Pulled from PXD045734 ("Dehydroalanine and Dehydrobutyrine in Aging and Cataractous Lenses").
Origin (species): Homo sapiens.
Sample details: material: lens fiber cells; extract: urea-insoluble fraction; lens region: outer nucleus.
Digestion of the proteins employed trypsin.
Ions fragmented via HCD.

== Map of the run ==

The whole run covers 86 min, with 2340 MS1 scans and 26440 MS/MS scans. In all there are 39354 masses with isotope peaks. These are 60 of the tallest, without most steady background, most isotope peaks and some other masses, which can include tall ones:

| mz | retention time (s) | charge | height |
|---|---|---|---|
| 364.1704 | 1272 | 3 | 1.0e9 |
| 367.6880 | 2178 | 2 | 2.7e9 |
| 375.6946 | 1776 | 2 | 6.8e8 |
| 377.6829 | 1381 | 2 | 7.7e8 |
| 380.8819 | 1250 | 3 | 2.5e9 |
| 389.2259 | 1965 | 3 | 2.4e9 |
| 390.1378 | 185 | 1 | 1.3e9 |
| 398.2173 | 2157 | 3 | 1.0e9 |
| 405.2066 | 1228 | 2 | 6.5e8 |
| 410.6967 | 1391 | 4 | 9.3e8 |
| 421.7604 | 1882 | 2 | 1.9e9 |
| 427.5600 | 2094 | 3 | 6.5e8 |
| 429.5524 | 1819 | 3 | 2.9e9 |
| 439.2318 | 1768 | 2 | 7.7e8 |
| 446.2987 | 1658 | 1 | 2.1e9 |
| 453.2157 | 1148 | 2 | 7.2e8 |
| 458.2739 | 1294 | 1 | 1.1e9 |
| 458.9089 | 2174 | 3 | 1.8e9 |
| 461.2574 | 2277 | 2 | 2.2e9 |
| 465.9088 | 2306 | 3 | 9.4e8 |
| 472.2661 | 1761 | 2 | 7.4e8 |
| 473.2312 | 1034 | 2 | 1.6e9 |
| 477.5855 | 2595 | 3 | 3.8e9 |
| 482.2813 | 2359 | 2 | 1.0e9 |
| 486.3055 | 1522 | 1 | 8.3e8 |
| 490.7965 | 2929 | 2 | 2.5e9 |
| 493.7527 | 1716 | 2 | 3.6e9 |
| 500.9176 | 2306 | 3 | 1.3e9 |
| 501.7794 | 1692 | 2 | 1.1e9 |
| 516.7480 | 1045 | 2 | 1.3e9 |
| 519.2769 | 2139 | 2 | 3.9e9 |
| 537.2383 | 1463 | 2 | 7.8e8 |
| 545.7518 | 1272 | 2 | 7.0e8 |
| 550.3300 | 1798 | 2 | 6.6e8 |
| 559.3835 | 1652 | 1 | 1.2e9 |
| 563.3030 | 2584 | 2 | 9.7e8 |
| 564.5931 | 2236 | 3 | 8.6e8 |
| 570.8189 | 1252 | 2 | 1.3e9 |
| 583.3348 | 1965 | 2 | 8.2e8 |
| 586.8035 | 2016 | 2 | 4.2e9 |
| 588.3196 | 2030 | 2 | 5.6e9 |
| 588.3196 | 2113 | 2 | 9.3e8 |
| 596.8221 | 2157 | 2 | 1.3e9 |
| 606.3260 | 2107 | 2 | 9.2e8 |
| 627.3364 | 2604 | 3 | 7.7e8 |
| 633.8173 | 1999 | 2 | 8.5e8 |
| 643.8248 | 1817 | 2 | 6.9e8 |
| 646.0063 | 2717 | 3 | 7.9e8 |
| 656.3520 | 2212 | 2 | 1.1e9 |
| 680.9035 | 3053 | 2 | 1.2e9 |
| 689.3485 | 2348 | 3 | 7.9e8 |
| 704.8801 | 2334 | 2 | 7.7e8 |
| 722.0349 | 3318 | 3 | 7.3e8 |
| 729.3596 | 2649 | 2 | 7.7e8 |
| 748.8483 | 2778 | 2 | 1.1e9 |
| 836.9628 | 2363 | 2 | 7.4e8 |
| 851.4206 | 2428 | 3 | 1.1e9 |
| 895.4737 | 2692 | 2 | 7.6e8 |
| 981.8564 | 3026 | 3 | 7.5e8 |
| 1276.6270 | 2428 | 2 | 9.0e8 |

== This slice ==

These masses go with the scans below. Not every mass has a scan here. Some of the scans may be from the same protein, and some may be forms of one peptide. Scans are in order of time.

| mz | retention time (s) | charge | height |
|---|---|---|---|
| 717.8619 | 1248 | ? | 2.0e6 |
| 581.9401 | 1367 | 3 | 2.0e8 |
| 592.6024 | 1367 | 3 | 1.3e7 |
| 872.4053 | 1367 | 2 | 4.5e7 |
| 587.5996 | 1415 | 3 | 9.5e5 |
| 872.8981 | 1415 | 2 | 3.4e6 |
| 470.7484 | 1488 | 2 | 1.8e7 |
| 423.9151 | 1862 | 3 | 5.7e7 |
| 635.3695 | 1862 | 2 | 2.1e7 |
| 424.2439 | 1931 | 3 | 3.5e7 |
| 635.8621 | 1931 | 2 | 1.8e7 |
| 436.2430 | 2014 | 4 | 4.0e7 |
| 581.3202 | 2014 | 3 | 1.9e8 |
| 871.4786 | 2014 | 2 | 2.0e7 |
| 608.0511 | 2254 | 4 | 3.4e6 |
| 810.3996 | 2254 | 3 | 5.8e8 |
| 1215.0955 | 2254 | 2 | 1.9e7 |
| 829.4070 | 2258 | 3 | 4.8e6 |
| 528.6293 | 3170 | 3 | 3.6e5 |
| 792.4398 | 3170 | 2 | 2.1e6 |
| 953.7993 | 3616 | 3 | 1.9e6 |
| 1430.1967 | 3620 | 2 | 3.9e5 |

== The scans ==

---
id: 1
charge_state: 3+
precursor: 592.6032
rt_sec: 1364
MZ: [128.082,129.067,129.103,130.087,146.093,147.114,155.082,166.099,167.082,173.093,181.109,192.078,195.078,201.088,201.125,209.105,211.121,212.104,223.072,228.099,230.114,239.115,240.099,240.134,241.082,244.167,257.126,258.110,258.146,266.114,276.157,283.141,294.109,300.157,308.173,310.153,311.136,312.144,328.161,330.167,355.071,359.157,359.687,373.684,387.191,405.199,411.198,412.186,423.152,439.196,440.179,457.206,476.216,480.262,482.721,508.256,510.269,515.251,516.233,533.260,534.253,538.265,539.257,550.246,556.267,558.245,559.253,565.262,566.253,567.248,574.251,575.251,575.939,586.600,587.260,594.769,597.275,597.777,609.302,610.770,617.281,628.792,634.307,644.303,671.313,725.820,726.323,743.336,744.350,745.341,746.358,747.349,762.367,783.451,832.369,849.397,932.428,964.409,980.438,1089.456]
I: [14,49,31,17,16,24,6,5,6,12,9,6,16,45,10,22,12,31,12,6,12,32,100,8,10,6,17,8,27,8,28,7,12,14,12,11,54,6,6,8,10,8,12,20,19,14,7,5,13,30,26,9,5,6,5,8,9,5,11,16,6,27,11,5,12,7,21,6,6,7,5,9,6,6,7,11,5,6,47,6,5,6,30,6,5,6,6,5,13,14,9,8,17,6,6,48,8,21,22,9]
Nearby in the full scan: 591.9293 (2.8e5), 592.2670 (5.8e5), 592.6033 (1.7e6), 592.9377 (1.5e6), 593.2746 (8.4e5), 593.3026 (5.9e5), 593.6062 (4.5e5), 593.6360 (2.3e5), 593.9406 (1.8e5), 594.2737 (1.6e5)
Putative peptide: QQAEVAH[Oxidation]M[Oxidation]SQTQEEK (confidence 75%)
Source protein: Phakinin (BFSP2, Q13515), if the peptide is right
Matched peaks:
y1-H2O: 129.10
y1-NH3: 130.09
y1: 147.11
int. AE-CO: 173.09
int. AE: 201.09
int. QT-H2O: 212.10
int. QT: 230.11
b2-H2O: 239.12
b2-NH3: 240.10
b2: 257.13
int. QE: 258.11
y2-H2O: 258.15
y2: 276.16
int. AEV: 300.16
b3-H2O: 310.15
b3-NH3: 311.14
b3: 328.16
int. TQE: 359.16
y3-H2O: 387.19
y3: 405.20
b4-H2O: 439.20
b4-NH3: 440.18
b4: 457.21
y4-H2O: 515.25
y4-NH3: 516.23
y4: 533.26
b5-H2O: 538.27
y9 2+: 575.25
precursor-H2O 3+: 586.60
b6-H2O: 609.30
y10 2+: 610.77
y5-NH3: 617.28
y5: 634.31
y6-H2O: 744.35
y6-NH3: 745.34
y6: 762.37
y7-NH3: 832.37
y7: 849.40

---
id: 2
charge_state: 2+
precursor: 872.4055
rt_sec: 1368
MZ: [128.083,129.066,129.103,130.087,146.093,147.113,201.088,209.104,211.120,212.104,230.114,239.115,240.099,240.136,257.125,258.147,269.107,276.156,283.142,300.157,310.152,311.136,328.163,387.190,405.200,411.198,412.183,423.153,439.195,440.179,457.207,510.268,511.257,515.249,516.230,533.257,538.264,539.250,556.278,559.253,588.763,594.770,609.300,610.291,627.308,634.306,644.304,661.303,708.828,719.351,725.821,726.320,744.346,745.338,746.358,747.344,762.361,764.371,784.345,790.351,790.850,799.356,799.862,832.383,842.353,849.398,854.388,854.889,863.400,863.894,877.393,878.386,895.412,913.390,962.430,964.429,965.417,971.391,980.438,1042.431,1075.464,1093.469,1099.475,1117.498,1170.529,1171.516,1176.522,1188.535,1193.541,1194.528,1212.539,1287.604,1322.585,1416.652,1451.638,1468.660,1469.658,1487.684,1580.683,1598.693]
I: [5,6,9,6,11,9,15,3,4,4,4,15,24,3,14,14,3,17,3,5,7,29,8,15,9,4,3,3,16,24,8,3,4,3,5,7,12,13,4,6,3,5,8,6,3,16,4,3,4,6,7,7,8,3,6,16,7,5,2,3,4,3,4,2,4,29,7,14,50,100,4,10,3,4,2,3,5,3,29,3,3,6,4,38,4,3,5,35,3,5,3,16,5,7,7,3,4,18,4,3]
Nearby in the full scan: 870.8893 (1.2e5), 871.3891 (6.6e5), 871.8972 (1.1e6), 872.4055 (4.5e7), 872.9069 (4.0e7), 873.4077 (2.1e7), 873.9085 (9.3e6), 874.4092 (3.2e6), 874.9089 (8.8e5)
Putative peptide: QQAEVAHMSQTQEEK (confidence 99%)
Source protein: Phakinin (BFSP2, Q13515)
Matched peaks:
y1-H2O: 129.10
y1-NH3: 130.09
y1: 147.11
int. AE: 201.09
int. AH: 209.10
int. QT-H2O: 212.10
int. QT: 230.11
b2-H2O: 239.12
b2-NH3: 240.10
b2: 257.13
y2-H2O: 258.15
int. HM: 269.11
y2: 276.16
int. AEV: 300.16
b3-H2O: 310.15
b3-NH3: 311.14
b3: 328.16
y3-H2O: 387.19
y3: 405.20
b4-H2O: 439.20
b4-NH3: 440.18
b4: 457.21
y4-H2O: 515.25
y4-NH3: 516.23
y4: 533.26
b5-H2O: 538.26
b5-NH3: 539.25
b5: 556.28
y9 2+: 559.25
y10 2+: 594.77
b6-H2O: 609.30
b6-NH3: 610.29
b6: 627.31
y5: 634.31
y11 2+: 644.30
b12-H2O 2+: 661.30
y12 2+: 708.83
b13-H2O 2+: 725.82
b13-NH3 2+: 726.32
y13 2+: 744.35
y6-NH3: 745.34
b7-H2O: 746.36
b7-NH3: 747.34
y6: 762.36
b7: 764.37
b14-H2O 2+: 790.35
b14-H2O 2+ iso1: 790.85
b14 2+: 799.36
y14-NH3 2+: 799.86
y7: 849.40
precursor-H2O 2+: 863.40
precursor-NH3 2+: 863.89
b8-H2O: 877.39
b8-NH3: 878.39
b8: 895.41
y8-H2O: 962.43
b9-H2O: 964.43
b9-NH3: 965.42
y8: 980.44
b10-NH3: 1093.47
y9: 1117.50
y10-H2O: 1170.53
y10-NH3: 1171.52
y10: 1188.54
b11-H2O: 1193.54
b11-NH3: 1194.53
y11: 1287.60
b12-NH3: 1322.59
y12: 1416.65
b13-NH3: 1451.64
b13: 1468.66
b13 iso1: 1469.66
y13: 1487.68
b14-NH3: 1580.68

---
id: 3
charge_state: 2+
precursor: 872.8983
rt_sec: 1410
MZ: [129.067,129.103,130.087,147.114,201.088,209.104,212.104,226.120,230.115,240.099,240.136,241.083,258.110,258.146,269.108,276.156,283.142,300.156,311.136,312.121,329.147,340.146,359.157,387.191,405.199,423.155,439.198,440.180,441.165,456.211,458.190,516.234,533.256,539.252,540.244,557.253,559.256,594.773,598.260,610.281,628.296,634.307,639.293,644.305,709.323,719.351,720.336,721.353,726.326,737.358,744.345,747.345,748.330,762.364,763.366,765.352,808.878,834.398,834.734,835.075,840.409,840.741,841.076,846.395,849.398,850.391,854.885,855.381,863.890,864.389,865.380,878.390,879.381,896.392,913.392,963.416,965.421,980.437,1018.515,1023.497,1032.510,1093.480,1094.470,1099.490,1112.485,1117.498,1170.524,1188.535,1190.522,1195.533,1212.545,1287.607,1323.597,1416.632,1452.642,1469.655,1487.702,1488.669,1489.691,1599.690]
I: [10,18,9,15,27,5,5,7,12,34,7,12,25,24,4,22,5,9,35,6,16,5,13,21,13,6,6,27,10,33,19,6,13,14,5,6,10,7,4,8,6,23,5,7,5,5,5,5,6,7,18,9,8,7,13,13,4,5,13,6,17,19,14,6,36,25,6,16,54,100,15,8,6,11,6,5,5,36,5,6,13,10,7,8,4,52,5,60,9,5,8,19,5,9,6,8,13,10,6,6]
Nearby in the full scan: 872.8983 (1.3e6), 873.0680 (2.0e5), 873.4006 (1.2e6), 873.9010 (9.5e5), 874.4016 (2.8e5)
Compared with scan 2, this peptide measures about 0.99 Da heavier. Recurring here: scan 2's y9, y9 2+, y10, y10 2+, y11, y11 2+, y12 and y13 2+. Moved by the same mass: that scan's b2 to 258.11, b3 to 329.15, b4 to 458.19, b5 to 557.25, b6 to 628.30.
Putative peptide: QQ[Deamidated]AEVAHMSQTQEEK (confidence 70%); else Q[Deamidated]QAEVAHMSQTQEEK (confidence 25%)
Source protein: Phakinin (BFSP2, Q13515)
Matched peaks (best match):
y1-H2O: 129.10
y1-NH3: 130.09
y1: 147.11
int. Q[Deamidated]A: 201.09
int. AH: 209.10
a2: 230.12
b2-H2O: 240.10
b2-NH3: 241.08
b2: 258.11
y2-H2O: 258.15
int. HM: 269.11
y2: 276.16
int. AEV: 300.16
b3-H2O: 311.14
b3-NH3: 312.12
b3: 329.15
int. AHM: 340.15
int. TQE: 359.16
y3-H2O: 387.19
y3: 405.20
b4-H2O: 440.18
b4-NH3: 441.17
b4: 458.19
y4-NH3: 516.23
y4: 533.26
b5-H2O: 539.25
b5: 557.25
y9 2+: 559.26
y10 2+: 594.77
b11-NH3 2+: 598.26
b6-H2O: 610.28
b6: 628.30
y5: 634.31
y11 2+: 644.31
a7: 737.36
y13 2+: 744.35
b7-H2O: 747.35
b7-NH3: 748.33
y6: 762.36
b7: 765.35
y7: 849.40
precursor-H2O 2+: 863.89
precursor-NH3 2+: 864.39
b8-H2O: 878.39
b8: 896.39
y8-NH3: 963.42
b9-H2O: 965.42
y8: 980.44
b10-H2O: 1093.48
b10-NH3: 1094.47
y9-H2O: 1099.49
y9: 1117.50
y10-H2O: 1170.52
y10: 1188.54
b11: 1212.55
y11: 1287.61
y12: 1416.63
y14-NH3: 1599.69

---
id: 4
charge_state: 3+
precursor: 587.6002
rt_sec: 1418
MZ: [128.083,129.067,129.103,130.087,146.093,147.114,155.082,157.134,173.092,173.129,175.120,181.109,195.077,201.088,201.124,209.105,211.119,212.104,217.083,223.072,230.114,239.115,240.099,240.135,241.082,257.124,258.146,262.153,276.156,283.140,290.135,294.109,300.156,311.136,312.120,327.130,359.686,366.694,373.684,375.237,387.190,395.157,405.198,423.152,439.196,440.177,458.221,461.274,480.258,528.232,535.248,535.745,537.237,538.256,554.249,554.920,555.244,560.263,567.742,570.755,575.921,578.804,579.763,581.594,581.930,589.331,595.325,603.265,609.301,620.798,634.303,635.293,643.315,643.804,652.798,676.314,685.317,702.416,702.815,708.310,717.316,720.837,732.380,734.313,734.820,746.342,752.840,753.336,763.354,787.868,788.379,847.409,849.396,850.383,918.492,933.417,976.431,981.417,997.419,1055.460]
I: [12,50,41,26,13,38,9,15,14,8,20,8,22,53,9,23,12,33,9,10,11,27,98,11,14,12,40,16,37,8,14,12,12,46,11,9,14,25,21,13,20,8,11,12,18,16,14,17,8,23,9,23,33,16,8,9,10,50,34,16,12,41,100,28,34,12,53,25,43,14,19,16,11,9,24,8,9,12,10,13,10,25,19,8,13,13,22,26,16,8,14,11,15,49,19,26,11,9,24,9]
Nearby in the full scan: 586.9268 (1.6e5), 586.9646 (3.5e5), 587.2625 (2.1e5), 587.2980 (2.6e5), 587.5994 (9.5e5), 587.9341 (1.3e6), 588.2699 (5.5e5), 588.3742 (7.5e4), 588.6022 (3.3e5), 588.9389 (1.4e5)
Against scan 2, this peptide measures about 16.98 Da heavier. Recurring here: scan 2's b2, y1, y2 and y3. Moved by the same mass, divided by the ion's charge: that scan's y8 to 997.42, y9 2+ to 567.74, y10 2+ to 603.27, y11 2+ to 652.80, y12 2+ to 717.32.
Putative peptide: QQAEVAHM[Oxidation]SQTQ[Deamidated]EEK (confidence 50%); else QQAEVAHM[Oxidation]SQ[Deamidated]TQEEK (confidence 45%)
Source protein: Phakinin (BFSP2, Q13515)
Matched peaks (best match):
y1-H2O: 129.10
y1-NH3: 130.09
y1: 147.11
b2-H2O: 239.12
b2-NH3: 240.10
b2: 257.12
y2-H2O: 258.15
y2: 276.16
int. AEV: 300.16
b3-NH3: 311.14
b7-H2O 2+: 373.68
y3-H2O: 387.19
y3: 405.20
b4-H2O: 439.20
b4-NH3: 440.18
y9-CH4SO 2+: 535.75
b5-H2O: 538.26
b10-NH3 2+: 555.24
y9 2+: 567.74
precursor-H2O 3+: 581.59
precursor-NH3 3+: 581.93
y10 2+: 603.27
b6-H2O: 609.30
y11-CH4SO 2+: 620.80
y5: 635.29
y11 2+: 652.80
y12-CH4SO 2+: 685.32
y12-H2O 2+: 708.31
y12 2+: 717.32
y13-CH4SO 2+: 720.84
b13-H2O 2+: 734.31
b13-H2O 2+ iso1: 734.82
y13 2+: 752.84
y13 2+ iso1: 753.34
y6: 763.35
b8-CH4SO: 847.41
y7: 850.38
y8-CH4SO: 933.42
b9-NH3: 981.42
y8: 997.42

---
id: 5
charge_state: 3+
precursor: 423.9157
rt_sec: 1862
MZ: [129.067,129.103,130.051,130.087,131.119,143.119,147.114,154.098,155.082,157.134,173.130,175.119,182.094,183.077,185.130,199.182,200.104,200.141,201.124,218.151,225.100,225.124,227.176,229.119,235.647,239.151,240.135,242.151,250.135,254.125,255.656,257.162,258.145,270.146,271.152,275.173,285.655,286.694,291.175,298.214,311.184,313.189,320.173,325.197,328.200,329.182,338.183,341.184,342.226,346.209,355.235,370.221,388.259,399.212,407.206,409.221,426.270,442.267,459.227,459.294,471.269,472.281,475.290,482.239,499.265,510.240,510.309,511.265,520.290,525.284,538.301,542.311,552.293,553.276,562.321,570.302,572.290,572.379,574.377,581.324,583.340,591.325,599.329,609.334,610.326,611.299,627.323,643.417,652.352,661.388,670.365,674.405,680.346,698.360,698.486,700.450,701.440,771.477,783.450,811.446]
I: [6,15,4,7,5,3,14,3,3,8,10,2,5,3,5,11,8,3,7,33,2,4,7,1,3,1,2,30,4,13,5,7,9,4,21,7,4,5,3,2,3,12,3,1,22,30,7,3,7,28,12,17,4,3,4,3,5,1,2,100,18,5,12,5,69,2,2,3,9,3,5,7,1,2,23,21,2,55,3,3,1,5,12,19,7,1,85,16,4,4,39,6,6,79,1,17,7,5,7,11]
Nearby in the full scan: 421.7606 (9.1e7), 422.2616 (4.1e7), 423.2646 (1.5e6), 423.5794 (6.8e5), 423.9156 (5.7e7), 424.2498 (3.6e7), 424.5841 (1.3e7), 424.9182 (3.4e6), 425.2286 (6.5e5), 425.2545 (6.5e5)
Putative peptide: NRVEAGALLQAK (confidence 99%)
Source protein: Phakinin (BFSP2, Q13515)
Matched peaks:
int. AG: 129.07
y1-H2O: 129.10
y1-NH3: 130.09
y1: 147.11
int. AL-CO: 157.13
int. AL: 185.13
int. LL-CO: 199.18
int. QA: 200.10
y2-H2O: 200.14
y2-NH3: 201.12
y2: 218.15
int. LL: 227.18
int. VE: 229.12
int. LQ: 242.15
b4 2+: 250.14
b2-NH3: 254.13
b2: 271.15
b5 2+: 285.66
y5 2+: 286.69
int. ALL: 298.21
int. LQA: 313.19
y3-H2O: 328.20
y3-NH3: 329.18
a3: 342.23
y3: 346.21
int. LLQ: 355.24
b3: 370.22
int. ALLQ: 426.27
y4-NH3: 442.27
y4: 459.29
a4: 471.27
b4-NH3: 482.24
b4: 499.27
a5: 542.31
b5-H2O: 552.29
b5-NH3: 553.28
b11 2+: 562.32
b5: 570.30
y5: 572.38
a6: 599.33
b6: 627.32
y6: 643.42
a7: 670.37
b7-H2O: 680.35
b7: 698.36
y8: 771.48
a8: 783.45
b8: 811.45

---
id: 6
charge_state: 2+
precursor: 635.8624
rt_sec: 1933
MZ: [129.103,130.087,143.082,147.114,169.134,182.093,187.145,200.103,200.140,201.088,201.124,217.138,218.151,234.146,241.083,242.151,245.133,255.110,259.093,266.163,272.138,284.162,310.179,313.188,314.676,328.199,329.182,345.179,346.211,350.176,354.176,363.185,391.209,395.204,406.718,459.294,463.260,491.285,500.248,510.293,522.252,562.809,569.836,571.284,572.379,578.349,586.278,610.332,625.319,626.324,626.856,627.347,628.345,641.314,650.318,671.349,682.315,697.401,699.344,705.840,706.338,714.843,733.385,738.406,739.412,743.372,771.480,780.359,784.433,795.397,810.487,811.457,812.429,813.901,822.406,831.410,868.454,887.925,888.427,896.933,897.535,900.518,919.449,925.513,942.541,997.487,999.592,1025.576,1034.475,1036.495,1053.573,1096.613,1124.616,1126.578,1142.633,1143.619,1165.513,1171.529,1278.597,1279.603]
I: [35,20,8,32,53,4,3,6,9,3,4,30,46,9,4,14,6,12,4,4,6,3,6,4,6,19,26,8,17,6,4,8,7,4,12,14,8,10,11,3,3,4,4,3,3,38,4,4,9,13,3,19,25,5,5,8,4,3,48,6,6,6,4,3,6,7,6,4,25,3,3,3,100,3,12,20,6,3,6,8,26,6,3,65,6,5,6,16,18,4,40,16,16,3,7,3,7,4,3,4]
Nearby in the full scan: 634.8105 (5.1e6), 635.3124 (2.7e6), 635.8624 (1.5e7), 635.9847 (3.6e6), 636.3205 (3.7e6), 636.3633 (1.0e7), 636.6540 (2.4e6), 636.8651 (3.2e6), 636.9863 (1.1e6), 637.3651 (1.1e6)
Relative to scan 5, this peptide measures about 0.98 Da heavier. Recurring here: that scan's y1, y2, y3, y4, y5 and y8. Moved by the same mass: that scan's b2 to 272.14, b4 to 500.25, b5 to 571.28, b7 to 699.34, b8 to 812.43.
Putative peptide: N[Deamidated]RVEAGALLQAK (confidence 99%)
Source protein: Phakinin (BFSP2, Q13515)
Matched peaks:
y1-H2O: 129.10
y1-NH3: 130.09
y1: 147.11
int. QA: 200.10
y2-H2O: 200.14
int. EA: 201.09
y2-NH3: 201.12
y2: 218.15
int. LQ: 242.15
b2-NH3: 255.11
b2: 272.14
int. LQA: 313.19
y3-H2O: 328.20
y3-NH3: 329.18
y3: 346.21
b7 2+: 350.18
b3-NH3: 354.18
b8 2+: 406.72
y4: 459.29
b9 2+: 463.26
b4: 500.25
b11 2+: 562.81
y11-NH3 2+: 569.84
b5: 571.28
y5: 572.38
y11 2+: 578.35
precursor-H2O 2+: 626.86
precursor-NH3 2+: 627.35
a7: 671.35
b7-NH3: 682.32
b7: 699.34
y8: 771.48
a8: 784.43
b8-NH3: 795.40
b8: 812.43
y9: 900.52
b9: 925.51
y10: 999.59
a10: 1025.58
b10: 1053.57
a11: 1096.61
b11: 1124.62

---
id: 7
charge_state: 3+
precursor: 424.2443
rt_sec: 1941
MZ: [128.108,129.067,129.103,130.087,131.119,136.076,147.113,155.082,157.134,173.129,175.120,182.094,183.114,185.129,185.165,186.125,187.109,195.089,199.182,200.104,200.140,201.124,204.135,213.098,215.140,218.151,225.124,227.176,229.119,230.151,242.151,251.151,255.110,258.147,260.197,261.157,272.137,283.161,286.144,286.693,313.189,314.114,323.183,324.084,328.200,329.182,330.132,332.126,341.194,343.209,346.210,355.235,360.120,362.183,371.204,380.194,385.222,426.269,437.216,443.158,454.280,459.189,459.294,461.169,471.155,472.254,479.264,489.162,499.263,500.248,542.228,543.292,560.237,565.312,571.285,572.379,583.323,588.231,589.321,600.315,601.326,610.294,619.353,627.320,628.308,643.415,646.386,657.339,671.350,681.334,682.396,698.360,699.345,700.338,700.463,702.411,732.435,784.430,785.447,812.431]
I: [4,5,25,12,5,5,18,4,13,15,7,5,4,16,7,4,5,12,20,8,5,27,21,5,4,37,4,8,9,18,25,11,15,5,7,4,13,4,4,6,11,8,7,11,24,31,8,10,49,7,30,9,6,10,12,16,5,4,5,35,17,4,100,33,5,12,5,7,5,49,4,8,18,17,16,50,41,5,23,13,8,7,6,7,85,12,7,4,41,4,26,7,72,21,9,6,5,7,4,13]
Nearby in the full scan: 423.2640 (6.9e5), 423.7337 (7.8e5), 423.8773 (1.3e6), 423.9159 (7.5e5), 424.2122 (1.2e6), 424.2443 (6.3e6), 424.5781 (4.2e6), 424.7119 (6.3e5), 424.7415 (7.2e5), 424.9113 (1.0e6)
Same neutral mass as scan 6, at another charge and at about the same time. Recurring here: scan 6's b5, b7, b8, y1, y2, y3, y4 and y5.
Putative peptide: N[Deamidated]RVEAGALLQAK (confidence 99%)
Source protein: Phakinin (BFSP2, Q13515)
Matched peaks:
int. AG: 129.07
y1-H2O: 129.10
y1-NH3: 130.09
y1: 147.11
int. AL-CO: 157.13
int. AL: 185.13
int. LL-CO: 199.18
int. QA: 200.10
y2-H2O: 200.14
y2-NH3: 201.12
y2: 218.15
int. LL: 227.18
int. VE: 229.12
y4 2+: 230.15
int. LQ: 242.15
b2-NH3: 255.11
b2: 272.14
b5 2+: 286.14
y5 2+: 286.69
int. LQA: 313.19
y3-H2O: 328.20
y3-NH3: 329.18
a3: 343.21
y3: 346.21
int. LLQ: 355.24
b3: 371.20
int. RVE: 385.22
int. ALLQ: 426.27
y4: 459.29
a4: 472.25
b4: 500.25
a5: 543.29
b5: 571.29
y5: 572.38
a6: 600.32
b6-H2O: 610.29
b6: 628.31
y6: 643.42
a7: 671.35
b7-H2O: 681.33
b7: 699.35
a8: 784.43
b8: 812.43

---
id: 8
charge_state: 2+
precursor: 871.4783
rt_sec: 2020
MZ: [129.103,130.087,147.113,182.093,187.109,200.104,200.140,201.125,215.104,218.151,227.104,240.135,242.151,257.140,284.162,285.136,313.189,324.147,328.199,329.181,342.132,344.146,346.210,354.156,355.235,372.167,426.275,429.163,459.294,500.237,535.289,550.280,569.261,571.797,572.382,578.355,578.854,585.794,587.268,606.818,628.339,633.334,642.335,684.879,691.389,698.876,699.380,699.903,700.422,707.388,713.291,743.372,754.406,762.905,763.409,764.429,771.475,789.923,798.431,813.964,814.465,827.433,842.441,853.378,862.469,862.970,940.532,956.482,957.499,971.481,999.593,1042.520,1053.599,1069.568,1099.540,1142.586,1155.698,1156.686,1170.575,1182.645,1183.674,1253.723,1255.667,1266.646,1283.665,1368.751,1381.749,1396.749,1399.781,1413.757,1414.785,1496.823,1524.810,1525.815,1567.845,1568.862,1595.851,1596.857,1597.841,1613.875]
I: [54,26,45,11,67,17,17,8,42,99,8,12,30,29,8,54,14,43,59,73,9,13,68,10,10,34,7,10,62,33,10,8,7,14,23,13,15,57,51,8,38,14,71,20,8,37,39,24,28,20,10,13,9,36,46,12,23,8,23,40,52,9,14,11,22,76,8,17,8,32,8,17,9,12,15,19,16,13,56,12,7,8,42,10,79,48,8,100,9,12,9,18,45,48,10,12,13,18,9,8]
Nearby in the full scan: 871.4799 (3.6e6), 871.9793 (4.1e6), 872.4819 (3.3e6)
Relative to scan 7, this peptide measures about 471.23 Da heavier. Recurring here: scan 7's y1, y2, y3, y4 and y5. Moved by the same mass: that scan's b2 to 743.37 (b6 here), b3 to 842.44 (b7 here), b4 to 971.48 (b8 here), b5 to 1042.52 (b9 here), b6 to 1099.54 (b10 here).
Putative peptide: DVEKN[Deamidated]RVEAGALLQAK (confidence 98%)
Source protein: Phakinin (BFSP2, Q13515)
Matched peaks:
y1-H2O: 129.10
y1-NH3: 130.09
y1: 147.11
a2: 187.11
int. QA: 200.10
y2-H2O: 200.14
y2-NH3: 201.13
b2: 215.10
y2: 218.15
int. LQ: 242.15
int. LQA: 313.19
y3-H2O: 328.20
y3-NH3: 329.18
b3: 344.15
y3: 346.21
int. LLQ: 355.24
int. ALLQ: 426.28
y4: 459.29
b10 2+: 550.28
b5-H2O: 569.26
y5: 572.38
y11 2+: 578.36
y11 2+ iso1: 578.85
b11 2+: 585.79
b5: 587.27
b12-H2O 2+: 633.33
b12 2+: 642.34
y13-NH3 2+: 691.39
b13 2+: 698.88
b13 2+ iso1: 699.38
y13 2+: 699.90
b6: 743.37
b14 2+: 762.91
b14 2+ iso1: 763.41
y14 2+: 764.43
y8: 771.48
b15 2+: 798.43
y15 2+: 813.96
y15 2+ iso1: 814.47
b7: 842.44
precursor-H2O 2+: 862.47
precursor-NH3 2+: 862.97
b8: 971.48
y10: 999.59
b9: 1042.52
b10: 1099.54
a11: 1142.59
y11: 1155.70
b11: 1170.58
a12: 1255.67
b12-NH3: 1266.65
b12: 1283.67
a13: 1368.75
b13: 1396.75
b14: 1524.81
b14 iso1: 1525.82
a15: 1567.85
a15 iso1: 1568.86
b15: 1595.85
b15 iso1: 1596.86

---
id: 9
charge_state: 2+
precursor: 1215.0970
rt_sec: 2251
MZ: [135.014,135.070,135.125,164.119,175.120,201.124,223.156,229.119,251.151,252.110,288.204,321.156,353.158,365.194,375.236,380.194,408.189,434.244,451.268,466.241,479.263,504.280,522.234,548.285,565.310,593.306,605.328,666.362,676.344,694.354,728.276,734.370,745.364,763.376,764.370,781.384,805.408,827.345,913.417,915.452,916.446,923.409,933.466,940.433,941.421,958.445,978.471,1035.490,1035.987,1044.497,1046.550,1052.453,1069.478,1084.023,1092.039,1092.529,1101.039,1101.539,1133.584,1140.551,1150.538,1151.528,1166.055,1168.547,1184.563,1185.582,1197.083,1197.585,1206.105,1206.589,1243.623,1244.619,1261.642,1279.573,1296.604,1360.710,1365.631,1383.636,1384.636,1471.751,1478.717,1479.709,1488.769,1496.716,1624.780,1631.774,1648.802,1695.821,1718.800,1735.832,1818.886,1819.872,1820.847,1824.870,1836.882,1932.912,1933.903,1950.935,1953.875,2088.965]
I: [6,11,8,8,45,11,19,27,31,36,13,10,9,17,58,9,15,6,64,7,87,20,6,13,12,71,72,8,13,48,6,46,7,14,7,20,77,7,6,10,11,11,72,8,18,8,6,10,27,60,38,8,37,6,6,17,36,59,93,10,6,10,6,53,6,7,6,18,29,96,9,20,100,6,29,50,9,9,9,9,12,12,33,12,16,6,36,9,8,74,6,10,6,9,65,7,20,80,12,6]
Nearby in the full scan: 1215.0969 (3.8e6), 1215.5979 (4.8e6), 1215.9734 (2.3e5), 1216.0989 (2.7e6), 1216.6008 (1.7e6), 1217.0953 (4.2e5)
Putative peptide: VELHNTSC[Carbamidomethyl]QVQSLQAETESLR (confidence 99%)
Source protein: Phakinin (BFSP2, Q13515)
Matched peaks:
y1: 175.12
a2: 201.12
int. LH-CO: 223.16
b2: 229.12
int. LH: 251.15
int. HN: 252.11
y2: 288.20
int. HNT: 353.16
int. LHN: 365.19
y3: 375.24
int. ELH: 380.19
a4: 451.27
int. LHNT: 466.24
b4: 479.26
y4: 504.28
a5: 565.31
b5: 593.31
y5: 605.33
a6: 666.36
b6-H2O: 676.34
b6: 694.35
y6: 734.37
b7-H2O: 763.38
b7: 781.38
y7: 805.41
a8: 913.42
y8-H2O: 915.45
y8-NH3: 916.45
b8-H2O: 923.41
y8: 933.47
b8: 941.42
y18-H2O 2+: 1035.49
y18-NH3 2+: 1035.99
y18 2+: 1044.50
y9: 1046.55
b9-NH3: 1052.45
b9: 1069.48
y19-H2O 2+: 1092.04
y19-NH3 2+: 1092.53
y19 2+: 1101.04
y19 2+ iso1: 1101.54
y10: 1133.58
a10: 1140.55
b10-H2O: 1150.54
b10-NH3: 1151.53
b10: 1168.55
precursor-NH3 2+: 1206.59
y11-H2O: 1243.62
y11-NH3: 1244.62
y11: 1261.64
b11-NH3: 1279.57
b11: 1296.60
y12: 1360.71
b12-H2O: 1365.63
b12: 1383.64
b12 iso1: 1384.64
y13-NH3: 1471.75
b13-H2O: 1478.72
b13-H2O iso1: 1479.71
y13: 1488.77
b13: 1496.72
b14: 1624.78
y14-NH3: 1631.77
y14: 1648.80
b15: 1695.82
y15-NH3: 1718.80
y15: 1735.83
y16-H2O: 1818.89
b16: 1824.87
y16: 1836.88
y17-H2O: 1932.91
y17-NH3: 1933.90
y17: 1950.94

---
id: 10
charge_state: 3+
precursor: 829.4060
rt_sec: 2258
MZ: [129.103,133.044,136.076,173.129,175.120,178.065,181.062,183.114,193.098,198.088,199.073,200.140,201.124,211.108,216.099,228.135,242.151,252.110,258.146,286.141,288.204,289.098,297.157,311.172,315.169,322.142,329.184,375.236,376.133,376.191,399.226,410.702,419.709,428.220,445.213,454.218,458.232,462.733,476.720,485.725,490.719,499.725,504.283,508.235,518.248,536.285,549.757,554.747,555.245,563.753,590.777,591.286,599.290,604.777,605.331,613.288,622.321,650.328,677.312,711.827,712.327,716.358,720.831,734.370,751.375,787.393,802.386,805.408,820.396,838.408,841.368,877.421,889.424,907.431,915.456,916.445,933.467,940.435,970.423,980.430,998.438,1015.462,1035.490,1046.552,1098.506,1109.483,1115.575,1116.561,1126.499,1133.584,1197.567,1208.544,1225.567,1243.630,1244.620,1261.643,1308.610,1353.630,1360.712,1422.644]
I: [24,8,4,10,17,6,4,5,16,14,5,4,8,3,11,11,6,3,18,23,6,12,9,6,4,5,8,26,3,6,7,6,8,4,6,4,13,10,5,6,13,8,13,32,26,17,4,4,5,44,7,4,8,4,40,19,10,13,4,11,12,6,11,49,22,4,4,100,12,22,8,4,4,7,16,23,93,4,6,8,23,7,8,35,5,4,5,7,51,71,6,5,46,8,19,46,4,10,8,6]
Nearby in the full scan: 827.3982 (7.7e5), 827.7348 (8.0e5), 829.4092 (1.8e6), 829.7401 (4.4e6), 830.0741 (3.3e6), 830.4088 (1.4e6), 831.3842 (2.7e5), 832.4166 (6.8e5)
Compared with scan 9, this peptide measures about 57.02 Da heavier. The peaks in common include scan 9's y5, y6, y7, y8, y9, y10, y11 and y12. Shifted by that mass: that scan's b2 to 286.14, b4 to 536.29, b5 to 650.33, b6 to 751.38, b7 to 838.41.
Putative peptide: [Carbamidomethyl]-VELHNTSC[Carbamidomethyl]QVQSLQAETESLR (confidence 55%); else VE[Carbamidomethyl]LHNTSC[Carbamidomethyl]QVQSLQAETESLR (confidence 15%)
Source protein: Phakinin (BFSP2, Q13515), if the peptide is right
Matched peaks (best match):
a1: 129.10
imm C(cam): 133.04
int. SL-CO: 173.13
y1: 175.12
int. SL-H2O: 183.11
int. NT-H2O: 198.09
int. QV-CO: 200.14
int. SL: 201.12
int. NT: 216.10
int. QV: 228.14
int. LQ: 242.15
int. HN: 252.11
a2: 258.15
b2: 286.14
y2: 288.20
int. C[Carbamidomethyl]Q: 289.10
int. VQS-H2O: 297.16
int. QSL-H2O: 311.17
int. VQS: 315.17
int. QSL: 329.18
y3: 375.24
b6 2+: 376.19
b3: 399.23
b7-H2O 2+: 410.70
b7 2+: 419.71
y8-H2O 2+: 458.23
b8-H2O 2+: 490.72
b8 2+: 499.73
y4: 504.28
b4: 536.29
b9-H2O 2+: 554.75
b9-NH3 2+: 555.25
b9 2+: 563.75
b10-NH3 2+: 604.78
y5: 605.33
b10 2+: 613.29
y11-H2O 2+: 622.32
b5: 650.33
b11 2+: 677.31
b12-H2O 2+: 711.83
b12-H2O 2+ iso1: 712.33
y6-H2O: 716.36
b12 2+: 720.83
y6: 734.37
b6: 751.38
y7-H2O: 787.39
y7: 805.41
b7-H2O: 820.40
b7: 838.41
y8-H2O: 915.46
y8-NH3: 916.45
y8: 933.47
b8-H2O: 980.43
b8: 998.44
y18-H2O 2+: 1035.49
y9: 1046.55
a9: 1098.51
y10-H2O: 1115.58
y10-NH3: 1116.56
b9: 1126.50
y10: 1133.58
a10: 1197.57
b10-NH3: 1208.54
b10: 1225.57
y11-H2O: 1243.63
y11-NH3: 1244.62
y11: 1261.64
b11: 1353.63
y12: 1360.71
b12-H2O: 1422.64

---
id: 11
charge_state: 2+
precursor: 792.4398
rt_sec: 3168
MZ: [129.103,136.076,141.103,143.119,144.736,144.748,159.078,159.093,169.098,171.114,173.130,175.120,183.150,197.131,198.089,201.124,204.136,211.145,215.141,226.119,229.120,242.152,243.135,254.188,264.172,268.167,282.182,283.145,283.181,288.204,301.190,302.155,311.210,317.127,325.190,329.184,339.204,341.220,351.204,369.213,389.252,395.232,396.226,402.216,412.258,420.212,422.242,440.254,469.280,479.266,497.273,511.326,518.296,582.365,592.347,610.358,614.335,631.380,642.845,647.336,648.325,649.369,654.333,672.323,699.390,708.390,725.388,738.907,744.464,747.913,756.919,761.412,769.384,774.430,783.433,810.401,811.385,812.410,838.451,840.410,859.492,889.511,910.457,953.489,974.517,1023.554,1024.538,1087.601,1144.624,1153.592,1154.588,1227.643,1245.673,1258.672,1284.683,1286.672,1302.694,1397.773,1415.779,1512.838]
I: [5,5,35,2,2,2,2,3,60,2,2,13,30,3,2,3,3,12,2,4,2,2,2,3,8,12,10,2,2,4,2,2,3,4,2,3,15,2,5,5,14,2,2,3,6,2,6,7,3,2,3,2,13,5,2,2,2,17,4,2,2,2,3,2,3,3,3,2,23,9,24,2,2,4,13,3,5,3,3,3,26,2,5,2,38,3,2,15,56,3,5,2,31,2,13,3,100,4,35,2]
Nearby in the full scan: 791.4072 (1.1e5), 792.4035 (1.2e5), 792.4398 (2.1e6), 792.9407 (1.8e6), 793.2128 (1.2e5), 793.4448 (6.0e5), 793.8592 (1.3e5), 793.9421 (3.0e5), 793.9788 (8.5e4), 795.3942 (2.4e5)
Putative peptide: APIGTGLDDILETIR (confidence 99%)
Source protein: Phakinin (BFSP2, Q13515)
Matched peaks:
a2: 141.10
int. IG-CO: 143.12
int. GT: 159.08
b2: 169.10
int. IG: 171.11
y1: 175.12
int. PI-CO: 183.15
int. TI-H2O: 197.13
int. LD-CO: 201.12
int. PI: 211.15
int. TI: 215.14
int. LD: 229.12
int. LE: 243.14
a3: 254.19
b3-H2O: 264.17
int. PIG: 268.17
b3: 282.18
y2: 288.20
a4: 311.21
int. IGTG: 329.18
b4: 339.20
int. PIGT: 369.21
y3: 389.25
a5: 412.26
b5-H2O: 422.24
b5: 440.25
a6: 469.28
b6-H2O: 479.27
b6: 497.27
y4: 518.30
a7: 582.37
b7-H2O: 592.35
b7: 610.36
y11-H2O 2+: 614.34
y5: 631.38
y12-H2O 2+: 642.85
y13-H2O 2+: 699.39
y13 2+: 708.39
b8: 725.39
y6: 744.46
y14-H2O 2+: 747.91
y14 2+: 756.92
precursor-H2O 2+: 783.43
b9: 840.41
y7: 859.49
b10: 953.49
y8: 974.52
y9: 1087.60
y10: 1144.62
y11: 1245.67
y12-H2O: 1284.68
y12: 1302.69
y13-H2O: 1397.77
y13: 1415.78
y14: 1512.84

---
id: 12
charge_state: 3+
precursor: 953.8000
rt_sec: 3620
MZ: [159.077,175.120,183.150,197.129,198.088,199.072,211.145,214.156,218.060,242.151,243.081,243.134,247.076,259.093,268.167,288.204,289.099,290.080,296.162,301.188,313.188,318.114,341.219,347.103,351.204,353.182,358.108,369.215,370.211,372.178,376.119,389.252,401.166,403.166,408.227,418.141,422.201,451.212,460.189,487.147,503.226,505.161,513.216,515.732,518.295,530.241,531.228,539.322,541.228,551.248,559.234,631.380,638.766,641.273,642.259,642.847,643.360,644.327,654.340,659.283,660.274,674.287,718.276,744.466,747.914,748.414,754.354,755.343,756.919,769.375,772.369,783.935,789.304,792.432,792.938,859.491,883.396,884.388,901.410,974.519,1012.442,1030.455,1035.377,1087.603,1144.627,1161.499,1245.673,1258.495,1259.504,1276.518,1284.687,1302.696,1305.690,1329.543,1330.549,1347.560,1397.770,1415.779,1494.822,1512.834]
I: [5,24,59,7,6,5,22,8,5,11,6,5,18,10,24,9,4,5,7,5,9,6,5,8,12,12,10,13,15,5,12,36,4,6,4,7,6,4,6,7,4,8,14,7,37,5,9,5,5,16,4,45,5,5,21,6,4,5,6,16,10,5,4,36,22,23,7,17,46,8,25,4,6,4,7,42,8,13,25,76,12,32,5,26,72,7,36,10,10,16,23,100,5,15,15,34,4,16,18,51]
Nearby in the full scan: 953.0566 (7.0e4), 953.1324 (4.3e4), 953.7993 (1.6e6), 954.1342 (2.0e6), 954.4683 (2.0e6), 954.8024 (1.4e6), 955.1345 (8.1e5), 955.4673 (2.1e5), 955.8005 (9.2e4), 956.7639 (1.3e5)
Compared with scan 11, the neutral mass is about 1275.51 Da heavier. Shared peaks include that scan's y8, y9, y10, y11, y12, y13, y14 and y14 2+.
Putative peptide: QLAGC[Carbamidomethyl]ELEQ[Deamidated]MDAPIGTGLDDILETIR (confidence 99%)
Source protein: Phakinin (BFSP2, Q13515)
Matched peaks:
int. GT: 159.08
y1: 175.12
int. PI-CO: 183.15
int. PI: 211.15
a2: 214.16
int. GC[Carbamidomethyl]: 218.06
b2: 242.15
int. EL: 243.13
int. MD: 247.08
int. EQ[Deamidated]: 259.09
int. PIG: 268.17
y2: 288.20
int. AGC[Carbamidomethyl]: 289.10
int. C[Carbamidomethyl]E: 290.08
b3-NH3: 296.16
b3: 313.19
int. MDA: 318.11
int. GC[Carbamidomethyl]E: 347.10
b4-NH3: 353.18
int. PIGT: 369.22
b4: 370.21
int. ELE: 372.18
int. Q[Deamidated]MD: 376.12
y3: 389.25
int. GLDD: 401.17
int. C[Carbamidomethyl]EL: 403.17
int. AGC[Carbamidomethyl]E: 418.14
int. GC[Carbamidomethyl]EL: 460.19
int. EQ[Deamidated]MD: 505.16
b5-NH3: 513.22
y4: 518.30
b5: 530.24
int. PIGTGL: 539.32
y5: 631.38
b6-H2O: 641.27
b6-NH3: 642.26
y12-H2O 2+: 642.85
b6: 659.28
y6: 744.47
y14-H2O 2+: 747.91
y14-H2O 2+ iso1: 748.41
b7-H2O: 754.35
b7-NH3: 755.34
y14 2+: 756.92
b7: 772.37
y15 2+: 792.43
y15 2+ iso1: 792.94
y7: 859.49
b8-H2O: 883.40
b8-NH3: 884.39
b8: 901.41
y8: 974.52
b9-H2O: 1012.44
b9: 1030.46
y9: 1087.60
y10: 1144.63
b10: 1161.50
y11: 1245.67
b11-NH3: 1259.50
b11: 1276.52
y12-H2O: 1284.69
y12: 1302.70
b12-H2O: 1329.54
b12-H2O iso1: 1330.55
b12: 1347.56
y13-H2O: 1397.77
y13: 1415.78
y14-H2O: 1494.82
y14: 1512.83

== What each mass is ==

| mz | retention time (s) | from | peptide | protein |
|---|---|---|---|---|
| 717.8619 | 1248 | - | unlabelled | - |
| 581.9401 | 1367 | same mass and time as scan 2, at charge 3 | QQAEVAHMSQTQEEK | BFSP2 |
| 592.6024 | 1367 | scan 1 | QQAEVAH[Oxidation]M[Oxidation]SQTQEEK (uncertain) | BFSP2, if the peptide is right |
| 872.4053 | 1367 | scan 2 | QQAEVAHMSQTQEEK | BFSP2 |
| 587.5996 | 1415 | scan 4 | QQAEVAHM[Oxidation]SQTQ[Deamidated]EEK (site uncertain) | BFSP2 |
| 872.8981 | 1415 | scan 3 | QQ[Deamidated]AEVAHMSQTQEEK (site uncertain) | BFSP2 |
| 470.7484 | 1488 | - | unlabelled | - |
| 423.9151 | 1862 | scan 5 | NRVEAGALLQAK | BFSP2 |
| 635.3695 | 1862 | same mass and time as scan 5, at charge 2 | NRVEAGALLQAK | BFSP2 |
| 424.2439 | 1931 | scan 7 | N[Deamidated]RVEAGALLQAK | BFSP2 |
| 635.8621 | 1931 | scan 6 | N[Deamidated]RVEAGALLQAK | BFSP2 |
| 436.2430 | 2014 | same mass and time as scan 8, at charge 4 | DVEKN[Deamidated]RVEAGALLQAK | BFSP2 |
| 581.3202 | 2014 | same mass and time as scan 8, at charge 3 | DVEKN[Deamidated]RVEAGALLQAK | BFSP2 |
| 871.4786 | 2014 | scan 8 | DVEKN[Deamidated]RVEAGALLQAK | BFSP2 |
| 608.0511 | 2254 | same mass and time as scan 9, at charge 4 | VELHNTSC[Carbamidomethyl]QVQSLQAETESLR | BFSP2 |
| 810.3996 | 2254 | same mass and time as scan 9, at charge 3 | VELHNTSC[Carbamidomethyl]QVQSLQAETESLR | BFSP2 |
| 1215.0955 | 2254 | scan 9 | VELHNTSC[Carbamidomethyl]QVQSLQAETESLR | BFSP2 |
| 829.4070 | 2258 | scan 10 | [Carbamidomethyl]-VELHNTSC[Carbamidomethyl]QVQSLQAETESLR (uncertain) | BFSP2, if the peptide is right |
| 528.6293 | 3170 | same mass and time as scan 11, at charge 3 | APIGTGLDDILETIR | BFSP2 |
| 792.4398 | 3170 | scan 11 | APIGTGLDDILETIR | BFSP2 |
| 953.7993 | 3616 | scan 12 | QLAGC[Carbamidomethyl]ELEQ[Deamidated]MDAPIGTGLDDILETIR | BFSP2 |
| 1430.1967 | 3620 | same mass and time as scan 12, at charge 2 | QLAGC[Carbamidomethyl]ELEQ[Deamidated]MDAPIGTGLDDILETIR | BFSP2 |

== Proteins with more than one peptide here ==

- Scans 2, 3, 4, 5, 6, 7, 8, 9, 11 and 12: 6 peptides of Phakinin (BFSP2, Q13515). These scans cover residues 251-276, 282-312 and 319-339 of its 415 residues. Scans 1 and 10 may belong here too.